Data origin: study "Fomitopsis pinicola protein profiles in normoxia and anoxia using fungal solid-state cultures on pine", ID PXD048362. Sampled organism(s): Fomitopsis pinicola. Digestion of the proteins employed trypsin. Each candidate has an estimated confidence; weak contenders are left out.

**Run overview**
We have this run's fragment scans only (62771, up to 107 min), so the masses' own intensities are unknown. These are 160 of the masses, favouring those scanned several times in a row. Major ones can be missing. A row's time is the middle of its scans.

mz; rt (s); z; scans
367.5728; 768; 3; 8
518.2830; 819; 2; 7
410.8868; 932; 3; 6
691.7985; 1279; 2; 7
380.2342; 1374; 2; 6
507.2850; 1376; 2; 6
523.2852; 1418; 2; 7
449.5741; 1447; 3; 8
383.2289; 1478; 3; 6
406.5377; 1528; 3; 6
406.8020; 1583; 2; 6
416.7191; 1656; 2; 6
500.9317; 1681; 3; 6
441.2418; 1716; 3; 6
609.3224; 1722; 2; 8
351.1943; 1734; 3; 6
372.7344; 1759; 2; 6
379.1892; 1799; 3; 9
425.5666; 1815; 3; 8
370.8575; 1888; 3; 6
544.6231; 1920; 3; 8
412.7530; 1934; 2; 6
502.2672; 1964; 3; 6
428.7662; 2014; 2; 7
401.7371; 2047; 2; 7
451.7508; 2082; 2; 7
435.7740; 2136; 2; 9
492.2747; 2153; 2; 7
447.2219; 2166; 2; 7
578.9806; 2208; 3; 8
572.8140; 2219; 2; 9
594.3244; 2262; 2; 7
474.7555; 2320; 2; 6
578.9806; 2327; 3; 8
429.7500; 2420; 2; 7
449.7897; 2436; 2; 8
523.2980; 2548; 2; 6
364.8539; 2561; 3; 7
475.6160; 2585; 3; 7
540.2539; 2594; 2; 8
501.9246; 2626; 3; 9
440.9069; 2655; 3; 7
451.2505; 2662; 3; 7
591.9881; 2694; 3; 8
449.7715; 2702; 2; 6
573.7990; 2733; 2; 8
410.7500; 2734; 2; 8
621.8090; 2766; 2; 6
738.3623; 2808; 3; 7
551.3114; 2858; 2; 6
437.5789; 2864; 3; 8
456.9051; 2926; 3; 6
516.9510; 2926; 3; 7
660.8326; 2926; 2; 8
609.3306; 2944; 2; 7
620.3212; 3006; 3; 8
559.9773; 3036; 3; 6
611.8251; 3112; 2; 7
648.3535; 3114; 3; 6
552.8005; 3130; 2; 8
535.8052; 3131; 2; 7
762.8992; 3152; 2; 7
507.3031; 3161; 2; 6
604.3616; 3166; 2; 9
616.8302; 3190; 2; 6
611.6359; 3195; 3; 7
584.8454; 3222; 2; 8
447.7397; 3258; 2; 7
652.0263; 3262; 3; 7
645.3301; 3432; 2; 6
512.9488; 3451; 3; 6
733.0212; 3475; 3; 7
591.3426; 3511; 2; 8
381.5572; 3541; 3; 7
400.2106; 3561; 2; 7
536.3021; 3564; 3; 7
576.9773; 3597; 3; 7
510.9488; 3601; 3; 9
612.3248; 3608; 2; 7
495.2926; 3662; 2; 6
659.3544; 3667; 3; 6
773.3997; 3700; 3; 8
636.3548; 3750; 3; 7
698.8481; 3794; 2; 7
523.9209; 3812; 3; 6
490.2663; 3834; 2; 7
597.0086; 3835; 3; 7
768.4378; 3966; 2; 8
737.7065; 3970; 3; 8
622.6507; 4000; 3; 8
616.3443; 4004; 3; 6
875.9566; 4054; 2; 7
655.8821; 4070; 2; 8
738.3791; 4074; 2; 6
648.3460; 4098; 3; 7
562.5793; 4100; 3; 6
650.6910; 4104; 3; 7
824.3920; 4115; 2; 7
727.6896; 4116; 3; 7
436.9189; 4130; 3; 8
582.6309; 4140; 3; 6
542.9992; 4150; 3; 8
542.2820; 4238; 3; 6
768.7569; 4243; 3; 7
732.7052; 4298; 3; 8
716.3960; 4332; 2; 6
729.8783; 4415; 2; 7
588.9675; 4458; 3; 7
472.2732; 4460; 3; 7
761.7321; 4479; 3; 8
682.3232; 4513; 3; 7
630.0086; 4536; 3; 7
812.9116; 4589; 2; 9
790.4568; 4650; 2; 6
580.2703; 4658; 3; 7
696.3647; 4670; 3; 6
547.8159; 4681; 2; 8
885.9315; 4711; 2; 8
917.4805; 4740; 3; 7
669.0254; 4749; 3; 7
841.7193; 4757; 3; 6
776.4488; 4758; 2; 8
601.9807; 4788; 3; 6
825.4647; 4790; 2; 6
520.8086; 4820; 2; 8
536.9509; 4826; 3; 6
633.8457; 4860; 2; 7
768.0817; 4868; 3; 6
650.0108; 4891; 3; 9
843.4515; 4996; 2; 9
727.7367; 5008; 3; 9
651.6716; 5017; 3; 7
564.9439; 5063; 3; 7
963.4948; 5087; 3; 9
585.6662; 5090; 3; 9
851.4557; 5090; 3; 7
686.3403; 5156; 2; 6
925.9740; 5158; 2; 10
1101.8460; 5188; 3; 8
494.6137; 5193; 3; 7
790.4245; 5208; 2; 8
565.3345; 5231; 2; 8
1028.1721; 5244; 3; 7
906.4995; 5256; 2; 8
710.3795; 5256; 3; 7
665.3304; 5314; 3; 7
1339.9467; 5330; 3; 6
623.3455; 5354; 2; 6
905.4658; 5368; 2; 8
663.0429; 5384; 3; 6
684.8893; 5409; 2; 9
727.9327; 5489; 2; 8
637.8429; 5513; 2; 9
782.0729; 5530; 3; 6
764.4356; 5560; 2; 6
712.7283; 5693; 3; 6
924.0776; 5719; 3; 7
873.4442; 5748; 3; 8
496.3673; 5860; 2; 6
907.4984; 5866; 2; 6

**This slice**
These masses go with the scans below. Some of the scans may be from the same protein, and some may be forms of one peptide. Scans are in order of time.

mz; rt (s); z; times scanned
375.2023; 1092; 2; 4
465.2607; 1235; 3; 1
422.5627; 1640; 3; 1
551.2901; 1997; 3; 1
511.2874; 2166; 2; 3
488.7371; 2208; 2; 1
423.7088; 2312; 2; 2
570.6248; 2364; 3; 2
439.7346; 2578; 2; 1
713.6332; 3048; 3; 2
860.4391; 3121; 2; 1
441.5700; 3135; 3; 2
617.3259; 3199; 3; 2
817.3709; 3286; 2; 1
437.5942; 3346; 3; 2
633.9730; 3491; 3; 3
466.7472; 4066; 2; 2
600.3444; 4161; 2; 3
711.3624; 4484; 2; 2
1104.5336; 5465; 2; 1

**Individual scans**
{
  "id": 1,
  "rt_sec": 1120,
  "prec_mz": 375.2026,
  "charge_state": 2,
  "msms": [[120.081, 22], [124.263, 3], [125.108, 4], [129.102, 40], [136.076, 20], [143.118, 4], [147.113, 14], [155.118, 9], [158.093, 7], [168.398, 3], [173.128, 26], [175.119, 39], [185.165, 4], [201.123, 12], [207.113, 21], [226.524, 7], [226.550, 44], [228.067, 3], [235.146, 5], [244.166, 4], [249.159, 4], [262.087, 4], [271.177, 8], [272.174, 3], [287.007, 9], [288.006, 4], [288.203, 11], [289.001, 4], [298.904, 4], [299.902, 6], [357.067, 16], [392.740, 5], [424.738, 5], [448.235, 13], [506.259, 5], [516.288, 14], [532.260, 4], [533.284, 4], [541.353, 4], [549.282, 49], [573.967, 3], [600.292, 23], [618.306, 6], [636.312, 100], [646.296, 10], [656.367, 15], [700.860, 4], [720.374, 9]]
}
Peak identities: -
Shortlist: no reliable match

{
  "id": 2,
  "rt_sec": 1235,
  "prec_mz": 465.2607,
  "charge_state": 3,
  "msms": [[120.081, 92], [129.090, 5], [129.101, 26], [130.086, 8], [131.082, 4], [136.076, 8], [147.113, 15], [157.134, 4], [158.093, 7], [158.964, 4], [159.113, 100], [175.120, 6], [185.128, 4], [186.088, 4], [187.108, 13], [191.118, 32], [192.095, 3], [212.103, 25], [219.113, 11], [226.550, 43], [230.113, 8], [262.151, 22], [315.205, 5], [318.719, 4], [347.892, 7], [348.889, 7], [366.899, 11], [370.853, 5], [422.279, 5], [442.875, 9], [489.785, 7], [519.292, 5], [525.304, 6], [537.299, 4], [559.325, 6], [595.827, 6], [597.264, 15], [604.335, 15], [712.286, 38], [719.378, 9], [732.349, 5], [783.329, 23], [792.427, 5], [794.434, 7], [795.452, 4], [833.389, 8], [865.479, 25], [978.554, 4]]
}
Peak identities: 147.11 y1, 422.28 y3, 537.30 y4, 794.43 y6, 865.48 y7, 978.55 y8, 489.79 y8^2+, 525.30 y9^2+, 604.34 y11^2+, 187.11 b2, 129.10 y1-H2O, 130.09 y1-NH3, 519.29 y4-H2O, 595.83 y11-NH3^2+, 159.11 a2, 157.13 internal AI-CO, 185.13 internal AI, 212.10 internal GTA-H2O, 230.11 internal GTA, 120.08 Imm-F
Shortlist:
1) SVGTAIAEKDFKK | very high
Source protein: ATP-dependent 6-phosphofructokinase (FOMPIDRAFT_1026181, S8DTB5, Fomitopsis schrenkii)

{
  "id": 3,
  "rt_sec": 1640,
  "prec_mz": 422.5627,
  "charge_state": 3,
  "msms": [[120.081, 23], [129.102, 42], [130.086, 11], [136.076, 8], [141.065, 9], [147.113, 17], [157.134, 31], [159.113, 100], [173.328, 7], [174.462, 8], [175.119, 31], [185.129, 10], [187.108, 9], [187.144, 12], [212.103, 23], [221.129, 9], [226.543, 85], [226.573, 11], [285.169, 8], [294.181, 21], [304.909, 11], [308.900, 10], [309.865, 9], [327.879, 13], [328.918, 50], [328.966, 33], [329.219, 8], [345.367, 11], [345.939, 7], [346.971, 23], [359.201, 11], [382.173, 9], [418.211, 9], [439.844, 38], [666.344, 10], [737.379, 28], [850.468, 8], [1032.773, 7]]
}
Relative to scan 2, the neutral mass is about 128.09 Da lighter. Recurring here: that scan's b2 and y1. Shifted by that mass: scan 2's y3 to 294.18 (y2 here), y6 to 666.34 (y5 here), y7 to 737.38 (y6 here), y8 to 850.47 (y7 here).
Peak identities: 147.11 y1, 294.18 y2, 666.34 y5, 737.38 y6, 850.47 y7, 187.11 b2, 129.10 y1-H2O, 130.09 y1-NH3, 159.11 a2, 120.08 Imm-F
Shortlist:
1) SVGTAIAEKDFK | very high
Source protein: ATP-dependent 6-phosphofructokinase (FOMPIDRAFT_1026181, S8DTB5, Fomitopsis schrenkii)

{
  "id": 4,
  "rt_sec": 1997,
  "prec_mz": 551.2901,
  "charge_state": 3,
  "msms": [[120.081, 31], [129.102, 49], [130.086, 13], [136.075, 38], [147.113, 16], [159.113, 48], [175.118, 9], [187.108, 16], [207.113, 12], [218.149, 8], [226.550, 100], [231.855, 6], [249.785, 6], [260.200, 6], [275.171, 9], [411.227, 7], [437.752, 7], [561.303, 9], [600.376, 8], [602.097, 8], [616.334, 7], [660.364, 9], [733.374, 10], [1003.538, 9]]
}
Peak identities: 175.12 y1, 600.38 y5, 437.75 y7^2+, 1003.54 y8, 616.33 y10^2+, 733.37 y12^2+, 187.11 b2, 159.11 a2, 120.08 Imm-F
Shortlist:
1) SVSFVEEHHQALLR | high
Source protein: ATP-dependent 6-phosphofructokinase (FOMPIDRAFT_1026181, S8DTB5, Fomitopsis schrenkii)

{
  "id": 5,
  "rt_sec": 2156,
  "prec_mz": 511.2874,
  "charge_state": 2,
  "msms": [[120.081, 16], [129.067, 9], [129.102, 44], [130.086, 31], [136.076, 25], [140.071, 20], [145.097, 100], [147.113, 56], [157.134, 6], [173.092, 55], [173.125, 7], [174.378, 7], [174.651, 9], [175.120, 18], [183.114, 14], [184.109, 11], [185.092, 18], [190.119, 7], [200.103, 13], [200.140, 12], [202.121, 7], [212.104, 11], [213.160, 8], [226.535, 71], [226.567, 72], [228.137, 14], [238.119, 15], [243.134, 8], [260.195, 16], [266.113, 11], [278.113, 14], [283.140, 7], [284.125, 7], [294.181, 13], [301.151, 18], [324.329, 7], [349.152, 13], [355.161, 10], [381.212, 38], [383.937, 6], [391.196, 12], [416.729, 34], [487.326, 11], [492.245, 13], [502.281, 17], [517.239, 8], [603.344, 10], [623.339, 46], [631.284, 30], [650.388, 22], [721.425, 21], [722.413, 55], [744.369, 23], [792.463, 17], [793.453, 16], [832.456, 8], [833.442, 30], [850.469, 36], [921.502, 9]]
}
Peak identities: 147.11 y1, 260.20 y2, 487.33 y4, 650.39 y5, 721.43 y6, 792.46 y7, 301.15 b3, 129.10 y1-H2O, 130.09 y1-NH3, 212.10 b2-H2O, 283.14 b3-H2O, 284.13 b3-NH3, 355.16 b4-NH3, 517.24 b5-H2O, 631.28 b6-H2O, 744.37 b7-H2O, 202.12 a2, 502.28 prec-H2O^2+, 349.15 internal AYN, 391.20 internal YNL, 136.08 Imm-Y
Shortlist:
1) QTAAYNLIK | very high
Source protein: ATP-dependent 6-phosphofructokinase (FOMPIDRAFT_1026181, S8DTB5, Fomitopsis schrenkii)
Another precursor seems to contribute: TAQVIESFK/2 at m/z 511.78, with 173.09 b2, 294.18 y2, 381.21 y3, 623.34 y5, 722.41 y6, 850.47 y7, 921.50 y8

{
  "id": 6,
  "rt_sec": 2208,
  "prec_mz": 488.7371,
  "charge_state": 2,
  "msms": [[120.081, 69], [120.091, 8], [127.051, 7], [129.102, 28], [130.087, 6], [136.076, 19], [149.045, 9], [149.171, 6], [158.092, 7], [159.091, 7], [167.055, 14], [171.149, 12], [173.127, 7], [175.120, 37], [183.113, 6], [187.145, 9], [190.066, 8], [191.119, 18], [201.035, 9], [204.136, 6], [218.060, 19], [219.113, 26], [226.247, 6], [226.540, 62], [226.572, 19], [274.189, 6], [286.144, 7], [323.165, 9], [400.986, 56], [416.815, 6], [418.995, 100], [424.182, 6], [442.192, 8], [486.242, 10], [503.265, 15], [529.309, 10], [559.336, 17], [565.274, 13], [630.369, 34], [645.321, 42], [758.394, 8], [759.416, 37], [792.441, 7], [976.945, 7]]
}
Peak identities: 175.12 y1, 274.19 y2, 559.34 y4, 630.37 y5, 759.42 y6, 218.06 b2, 158.09 y1-NH3, 190.07 a2, 159.09 Imm-W
Shortlist:
1) GC(+57.02)EAWVVR | very high
Source protein: ATP-dependent 6-phosphofructokinase (FOMPIDRAFT_1026181, S8DTB5, Fomitopsis schrenkii)

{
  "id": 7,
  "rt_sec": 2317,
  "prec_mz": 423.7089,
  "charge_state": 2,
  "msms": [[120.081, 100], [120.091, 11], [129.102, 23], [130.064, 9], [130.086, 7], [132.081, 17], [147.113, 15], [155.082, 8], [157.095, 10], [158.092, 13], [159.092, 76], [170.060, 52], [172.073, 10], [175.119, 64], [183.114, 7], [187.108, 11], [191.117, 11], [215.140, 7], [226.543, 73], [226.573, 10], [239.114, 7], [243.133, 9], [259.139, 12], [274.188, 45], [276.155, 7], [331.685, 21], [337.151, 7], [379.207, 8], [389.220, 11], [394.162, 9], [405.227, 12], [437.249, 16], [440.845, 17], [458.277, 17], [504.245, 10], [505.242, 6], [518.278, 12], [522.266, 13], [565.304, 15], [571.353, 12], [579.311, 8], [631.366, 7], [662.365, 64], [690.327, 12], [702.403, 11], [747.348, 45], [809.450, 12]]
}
Peak identities: 175.12 y1, 274.19 y2, 389.22 y3, 504.25 y4, 690.33 y5, 747.35 y6, 157.10 b2, 158.09 y1-NH3, 337.15 y5-NH3^2+, 129.10 a2, 159.09 Imm-W
Shortlist:
1) VGWDDVR | very high
Source protein: ATP-dependent 6-phosphofructokinase (FOMPIDRAFT_1026181, S8DTB5, Fomitopsis schrenkii)

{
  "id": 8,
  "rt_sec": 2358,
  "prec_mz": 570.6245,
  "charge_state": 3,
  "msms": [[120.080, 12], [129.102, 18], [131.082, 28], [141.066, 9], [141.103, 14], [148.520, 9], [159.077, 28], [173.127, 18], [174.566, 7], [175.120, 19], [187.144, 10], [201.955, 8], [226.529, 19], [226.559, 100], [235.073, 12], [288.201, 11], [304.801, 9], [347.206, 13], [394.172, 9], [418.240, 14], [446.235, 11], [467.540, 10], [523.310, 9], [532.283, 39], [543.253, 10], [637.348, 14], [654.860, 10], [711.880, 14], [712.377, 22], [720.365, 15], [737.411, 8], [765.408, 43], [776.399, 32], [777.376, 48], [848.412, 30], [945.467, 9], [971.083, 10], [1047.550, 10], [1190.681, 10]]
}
Peak identities: 175.12 y1, 347.21 y3, 418.24 y4, 532.28 y5, 777.38 y8, 848.41 y9, 945.47 y10, 637.35 b6, 765.41 b8, 1047.55 b12, 129.10 a2, 737.41 a8
Shortlist:
1) VGIMHVGAPAGGMNAATR | very high
Source protein: ATP-dependent 6-phosphofructokinase (FOMPIDRAFT_1026181, S8DTB5, Fomitopsis schrenkii)

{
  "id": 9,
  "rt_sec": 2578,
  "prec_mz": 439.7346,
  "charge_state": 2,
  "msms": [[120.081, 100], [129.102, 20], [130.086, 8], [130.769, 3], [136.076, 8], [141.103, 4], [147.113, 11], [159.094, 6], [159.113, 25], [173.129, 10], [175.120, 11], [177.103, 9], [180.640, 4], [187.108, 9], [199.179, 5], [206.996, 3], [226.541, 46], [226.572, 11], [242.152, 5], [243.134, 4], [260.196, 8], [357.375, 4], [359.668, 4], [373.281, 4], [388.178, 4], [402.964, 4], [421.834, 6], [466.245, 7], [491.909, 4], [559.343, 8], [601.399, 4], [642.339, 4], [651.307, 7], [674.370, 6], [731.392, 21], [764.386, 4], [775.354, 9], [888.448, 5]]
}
Peak identities: 147.11 y1, 260.20 y2, 373.28 y3, 559.34 y5, 674.37 y6, 731.39 y7, 129.10 y1-H2O, 130.09 y1-NH3, 177.10 a2, 243.13 internal EL, 120.08 Imm-F
Shortlist:
1) FGDGELLK | very high
Source protein: ATP-dependent 6-phosphofructokinase (FOMPIDRAFT_1026181, S8DTB5, Fomitopsis schrenkii)

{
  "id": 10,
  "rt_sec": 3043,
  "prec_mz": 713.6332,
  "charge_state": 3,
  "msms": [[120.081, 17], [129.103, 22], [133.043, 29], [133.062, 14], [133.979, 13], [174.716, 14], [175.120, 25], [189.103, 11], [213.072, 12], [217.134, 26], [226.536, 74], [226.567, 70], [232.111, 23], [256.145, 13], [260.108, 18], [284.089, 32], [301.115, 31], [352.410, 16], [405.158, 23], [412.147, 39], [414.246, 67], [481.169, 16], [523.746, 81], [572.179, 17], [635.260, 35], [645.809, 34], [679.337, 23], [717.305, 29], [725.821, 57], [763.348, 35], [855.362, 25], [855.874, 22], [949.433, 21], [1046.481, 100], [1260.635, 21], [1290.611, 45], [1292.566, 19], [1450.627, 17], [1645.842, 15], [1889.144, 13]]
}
Peak identities: -
Shortlist: unassigned

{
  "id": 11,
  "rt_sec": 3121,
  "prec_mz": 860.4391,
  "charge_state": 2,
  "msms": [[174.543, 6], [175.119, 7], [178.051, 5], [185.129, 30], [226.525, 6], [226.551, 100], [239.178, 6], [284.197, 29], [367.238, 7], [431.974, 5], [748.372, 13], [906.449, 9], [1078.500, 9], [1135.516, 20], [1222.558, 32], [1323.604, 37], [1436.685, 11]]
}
Peak identities: 175.12 y1, 748.37 y7, 906.45 y9, 1078.50 y11, 1135.52 y12, 1222.56 y13, 1323.60 y14, 1436.69 y15, 185.13 b2, 284.20 b3
Shortlist:
1) IAVLTSGGDSAGMNAVTR | very high
Source protein: ATP-dependent 6-phosphofructokinase (FOMPIDRAFT_1026181, S8DTB5, Fomitopsis schrenkii)

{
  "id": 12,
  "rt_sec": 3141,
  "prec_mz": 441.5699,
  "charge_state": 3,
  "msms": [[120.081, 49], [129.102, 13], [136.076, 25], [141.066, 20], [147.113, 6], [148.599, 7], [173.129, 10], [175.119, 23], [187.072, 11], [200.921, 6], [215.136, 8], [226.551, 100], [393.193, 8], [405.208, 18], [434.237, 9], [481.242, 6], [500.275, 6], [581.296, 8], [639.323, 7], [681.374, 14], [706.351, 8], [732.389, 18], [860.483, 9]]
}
Peak identities: 175.12 y1, 405.21 y3, 732.39 y6, 860.48 y7, 187.07 b2, 136.08 Imm-Y
Shortlist:
1) ADYIKDVLTER | very high
Source protein: ATP-dependent 6-phosphofructokinase (FOMPIDRAFT_1026181, S8DTB5, Fomitopsis schrenkii)

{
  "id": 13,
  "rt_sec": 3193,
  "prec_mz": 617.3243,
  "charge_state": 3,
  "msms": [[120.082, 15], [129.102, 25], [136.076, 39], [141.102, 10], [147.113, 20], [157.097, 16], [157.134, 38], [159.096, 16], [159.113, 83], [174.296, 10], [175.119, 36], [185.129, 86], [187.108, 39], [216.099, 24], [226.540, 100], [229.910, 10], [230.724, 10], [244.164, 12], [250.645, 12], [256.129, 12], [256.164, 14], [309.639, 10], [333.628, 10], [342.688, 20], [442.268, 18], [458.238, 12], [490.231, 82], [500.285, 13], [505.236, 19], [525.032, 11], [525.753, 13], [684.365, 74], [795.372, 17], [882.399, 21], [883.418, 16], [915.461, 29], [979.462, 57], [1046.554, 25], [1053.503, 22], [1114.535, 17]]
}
Peak identities: 175.12 y1, 500.29 y4, 250.65 y4^2+, 684.37 y6, 342.69 y6^2+, 1053.50 b11, 979.46 b10-NH3, 490.23 b10-NH3^2+
Shortlist:
1) AAM(+15.99)LGHTLQGGIPSPLDR | low
Source protein: ATP-dependent 6-phosphofructokinase (FOMPIDRAFT_1026181, S8DTB5, Fomitopsis schrenkii), if the peptide is right

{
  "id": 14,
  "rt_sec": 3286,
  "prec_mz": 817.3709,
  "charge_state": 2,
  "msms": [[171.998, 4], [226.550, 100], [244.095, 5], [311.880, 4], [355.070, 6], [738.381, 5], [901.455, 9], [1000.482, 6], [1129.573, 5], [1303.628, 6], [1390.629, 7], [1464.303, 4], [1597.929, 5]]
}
Peak identities: 738.38 y6, 901.46 y7, 1129.57 y9, 1303.63 y11, 1390.63 y12, 244.10 b2
Shortlist:
1) NESSSEVYSTDFIR | high
Source protein: ATP-dependent 6-phosphofructokinase (FOMPIDRAFT_1026181, S8DTB5, Fomitopsis schrenkii)

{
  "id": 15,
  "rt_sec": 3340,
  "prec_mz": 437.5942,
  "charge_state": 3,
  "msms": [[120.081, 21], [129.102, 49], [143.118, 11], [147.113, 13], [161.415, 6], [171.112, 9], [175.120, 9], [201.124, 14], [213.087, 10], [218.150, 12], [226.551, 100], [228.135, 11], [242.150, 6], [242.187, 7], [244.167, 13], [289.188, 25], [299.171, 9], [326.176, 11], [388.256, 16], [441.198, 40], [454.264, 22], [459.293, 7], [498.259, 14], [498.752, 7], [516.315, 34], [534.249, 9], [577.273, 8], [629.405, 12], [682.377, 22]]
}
Peak identities: 147.11 y1, 218.15 y2, 289.19 y3, 388.26 y4, 459.29 y5, 516.32 y6, 629.41 y7, 242.19 b2, 454.26 b4, 682.38 b6, 129.10 y1-H2O, 201.12 y2-NH3, 228.14 internal GAV, 242.15 internal LGA, 299.17 internal GAVA, 441.20 internal PDID
Shortlist:
1) KLPDIDLGAVAAK | very high
Source protein: ATP-dependent 6-phosphofructokinase (FOMPIDRAFT_1026181, S8DTB5, Fomitopsis schrenkii)

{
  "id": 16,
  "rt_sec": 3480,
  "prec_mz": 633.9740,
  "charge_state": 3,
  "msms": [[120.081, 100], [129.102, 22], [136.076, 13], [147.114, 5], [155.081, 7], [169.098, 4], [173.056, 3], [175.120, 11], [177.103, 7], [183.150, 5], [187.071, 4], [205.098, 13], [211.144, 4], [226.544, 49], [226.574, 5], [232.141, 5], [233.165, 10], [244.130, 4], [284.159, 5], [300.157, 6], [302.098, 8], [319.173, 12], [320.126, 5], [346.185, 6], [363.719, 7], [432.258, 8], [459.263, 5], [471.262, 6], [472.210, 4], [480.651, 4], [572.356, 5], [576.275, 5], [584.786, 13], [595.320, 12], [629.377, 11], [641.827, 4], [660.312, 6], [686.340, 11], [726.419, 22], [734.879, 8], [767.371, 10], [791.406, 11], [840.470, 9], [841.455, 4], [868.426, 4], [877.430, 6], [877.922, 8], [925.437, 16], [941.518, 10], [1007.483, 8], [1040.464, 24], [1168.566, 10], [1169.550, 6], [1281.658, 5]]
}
Peak identities: 175.12 y1, 232.14 y2, 319.17 y3, 432.26 y4, 595.32 y5, 767.37 y7, 868.43 y8, 925.44 y9, 1040.46 y10, 1168.57 y11, 584.79 y11^2+, 1281.66 y12, 205.10 b2, 320.13 b3, 576.28 y11-NH3^2+, 177.10 a2, 173.06 internal GD, 187.07 internal GE, 244.13 internal KD, 300.16 internal GEL, 302.10 internal DGE, 120.08 Imm-F, 136.08 Imm-Y
Shortlist:
1) FGDGELLKDGTGDYISGR | very high
Source protein: ATP-dependent 6-phosphofructokinase (FOMPIDRAFT_1026181, S8DTB5, Fomitopsis schrenkii)

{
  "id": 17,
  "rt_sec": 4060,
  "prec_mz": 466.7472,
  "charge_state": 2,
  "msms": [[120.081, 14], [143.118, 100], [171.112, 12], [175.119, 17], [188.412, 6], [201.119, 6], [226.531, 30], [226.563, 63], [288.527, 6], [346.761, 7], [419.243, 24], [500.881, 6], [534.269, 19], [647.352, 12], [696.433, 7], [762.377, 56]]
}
Peak identities: 175.12 y1, 419.24 y3, 534.27 y4, 647.35 y5, 762.38 y6, 171.11 b2, 143.12 a2
Shortlist:
1) GIDLDMLR | high
Source protein: ATP-dependent 6-phosphofructokinase (FOMPIDRAFT_1026181, S8DTB5, Fomitopsis schrenkii)

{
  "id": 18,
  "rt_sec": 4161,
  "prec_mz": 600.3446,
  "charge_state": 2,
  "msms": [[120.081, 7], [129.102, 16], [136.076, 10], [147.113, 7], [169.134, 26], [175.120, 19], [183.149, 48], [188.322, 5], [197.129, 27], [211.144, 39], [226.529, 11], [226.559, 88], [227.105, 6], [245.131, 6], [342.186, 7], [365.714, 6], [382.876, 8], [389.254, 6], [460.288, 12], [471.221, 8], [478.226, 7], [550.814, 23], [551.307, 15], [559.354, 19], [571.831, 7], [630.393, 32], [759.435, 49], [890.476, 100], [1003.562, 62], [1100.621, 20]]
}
Peak identities: 175.12 y1, 389.25 y3, 460.29 y4, 559.35 y5, 630.39 y6, 759.44 y7, 890.48 y8, 1003.56 y9, 1100.62 y10, 550.81 y10^2+, 197.13 b2, 169.13 a2, 183.15 internal PL-CO, 211.14 internal PL, 245.13 internal LM, 342.19 internal PLM
Shortlist:
1) VPLMEAVALTR | very high
Source protein: ATP-dependent 6-phosphofructokinase (FOMPIDRAFT_1026181, S8DTB5, Fomitopsis schrenkii)

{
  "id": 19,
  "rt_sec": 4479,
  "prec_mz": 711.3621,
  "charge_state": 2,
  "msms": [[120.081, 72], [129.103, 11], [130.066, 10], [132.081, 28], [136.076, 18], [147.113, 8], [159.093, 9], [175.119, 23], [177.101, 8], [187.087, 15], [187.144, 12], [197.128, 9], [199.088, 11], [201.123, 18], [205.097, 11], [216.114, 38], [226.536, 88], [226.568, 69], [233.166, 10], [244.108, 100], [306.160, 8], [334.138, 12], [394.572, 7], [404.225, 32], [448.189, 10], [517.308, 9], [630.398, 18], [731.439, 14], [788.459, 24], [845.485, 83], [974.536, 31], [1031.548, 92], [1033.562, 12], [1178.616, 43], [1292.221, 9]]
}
Peak identities: 175.12 y1, 404.23 y4, 517.31 y5, 630.40 y6, 731.44 y7, 788.46 y8, 845.49 y9, 974.54 y10, 1031.55 y11, 1178.62 y12, 244.11 b2, 216.11 a2, 177.10 internal FG-CO, 205.10 internal FG, 334.14 internal FGE, 120.08 Imm-F, 159.09 Imm-W
Shortlist:
1) GWFGEGGTLIGTAR | very high
Source protein: ATP-dependent 6-phosphofructokinase (FOMPIDRAFT_1026181, S8DTB5, Fomitopsis schrenkii)

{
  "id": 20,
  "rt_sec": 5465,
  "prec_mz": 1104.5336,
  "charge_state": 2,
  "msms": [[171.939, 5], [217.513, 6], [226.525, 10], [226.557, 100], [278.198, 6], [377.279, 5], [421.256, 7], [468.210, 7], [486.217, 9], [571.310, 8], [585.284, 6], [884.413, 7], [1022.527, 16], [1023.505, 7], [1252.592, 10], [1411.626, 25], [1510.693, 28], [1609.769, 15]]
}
Peak identities: 421.26 y3, 1022.53 y10, 1411.63 y14, 1510.69 y15, 1609.77 y16, 486.22 b5, 468.21 b5-H2O
Shortlist:
1) EGIDALVVC(+57.02)GGDGSLTGADVFR | high
Source protein: ATP-dependent 6-phosphofructokinase (FOMPIDRAFT_1026181, S8DTB5, Fomitopsis schrenkii)

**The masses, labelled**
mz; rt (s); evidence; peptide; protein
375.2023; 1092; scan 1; unknown; -
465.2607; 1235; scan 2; SVGTAIAEKDFKK; ATP-dependent 6-phosphofructokinase (S8DTB5)
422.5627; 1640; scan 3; SVGTAIAEKDFK; ATP-dependent 6-phosphofructokinase (S8DTB5)
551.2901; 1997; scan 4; SVSFVEEHHQALLR; ATP-dependent 6-phosphofructokinase (S8DTB5)
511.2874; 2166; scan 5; QTAAYNLIK; ATP-dependent 6-phosphofructokinase (S8DTB5)
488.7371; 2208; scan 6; GC(+57.02)EAWVVR; ATP-dependent 6-phosphofructokinase (S8DTB5)
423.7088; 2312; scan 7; VGWDDVR; ATP-dependent 6-phosphofructokinase (S8DTB5)
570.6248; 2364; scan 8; VGIMHVGAPAGGMNAATR; ATP-dependent 6-phosphofructokinase (S8DTB5)
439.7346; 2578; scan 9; FGDGELLK; ATP-dependent 6-phosphofructokinase (S8DTB5)
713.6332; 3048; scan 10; unknown; -
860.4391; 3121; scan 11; IAVLTSGGDSAGMNAVTR; ATP-dependent 6-phosphofructokinase (S8DTB5)
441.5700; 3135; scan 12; ADYIKDVLTER; ATP-dependent 6-phosphofructokinase (S8DTB5)
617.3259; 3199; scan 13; AAM(+15.99)LGHTLQGGIPSPLDR (uncertain); ATP-dependent 6-phosphofructokinase (S8DTB5), if the peptide is right
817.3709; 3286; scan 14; NESSSEVYSTDFIR; ATP-dependent 6-phosphofructokinase (S8DTB5)
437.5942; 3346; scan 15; KLPDIDLGAVAAK; ATP-dependent 6-phosphofructokinase (S8DTB5)
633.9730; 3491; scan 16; FGDGELLKDGTGDYISGR; ATP-dependent 6-phosphofructokinase (S8DTB5)
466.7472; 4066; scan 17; GIDLDMLR; ATP-dependent 6-phosphofructokinase (S8DTB5)
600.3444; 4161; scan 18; VPLMEAVALTR; ATP-dependent 6-phosphofructokinase (S8DTB5)
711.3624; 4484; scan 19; GWFGEGGTLIGTAR; ATP-dependent 6-phosphofructokinase (S8DTB5)
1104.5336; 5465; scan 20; EGIDALVVC(+57.02)GGDGSLTGADVFR; ATP-dependent 6-phosphofructokinase (S8DTB5)

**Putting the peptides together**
- Scans 2, 3, 4, 5, 6, 7, 8, 9, 11, 12, 14, 15, 16, 17, 18, 19 and 20: 17 peptides of ATP-dependent 6-phosphofructokinase (FOMPIDRAFT_1026181, S8DTB5, Fomitopsis schrenkii). These scans cover residues 15-32, 42-49, 81-98, 108-128, 139-169, 317-327, 387-410, 446-463, 515-527, 642-649, 675-688 and 730-743 of its 814 residues. Scan 13 may belong here too.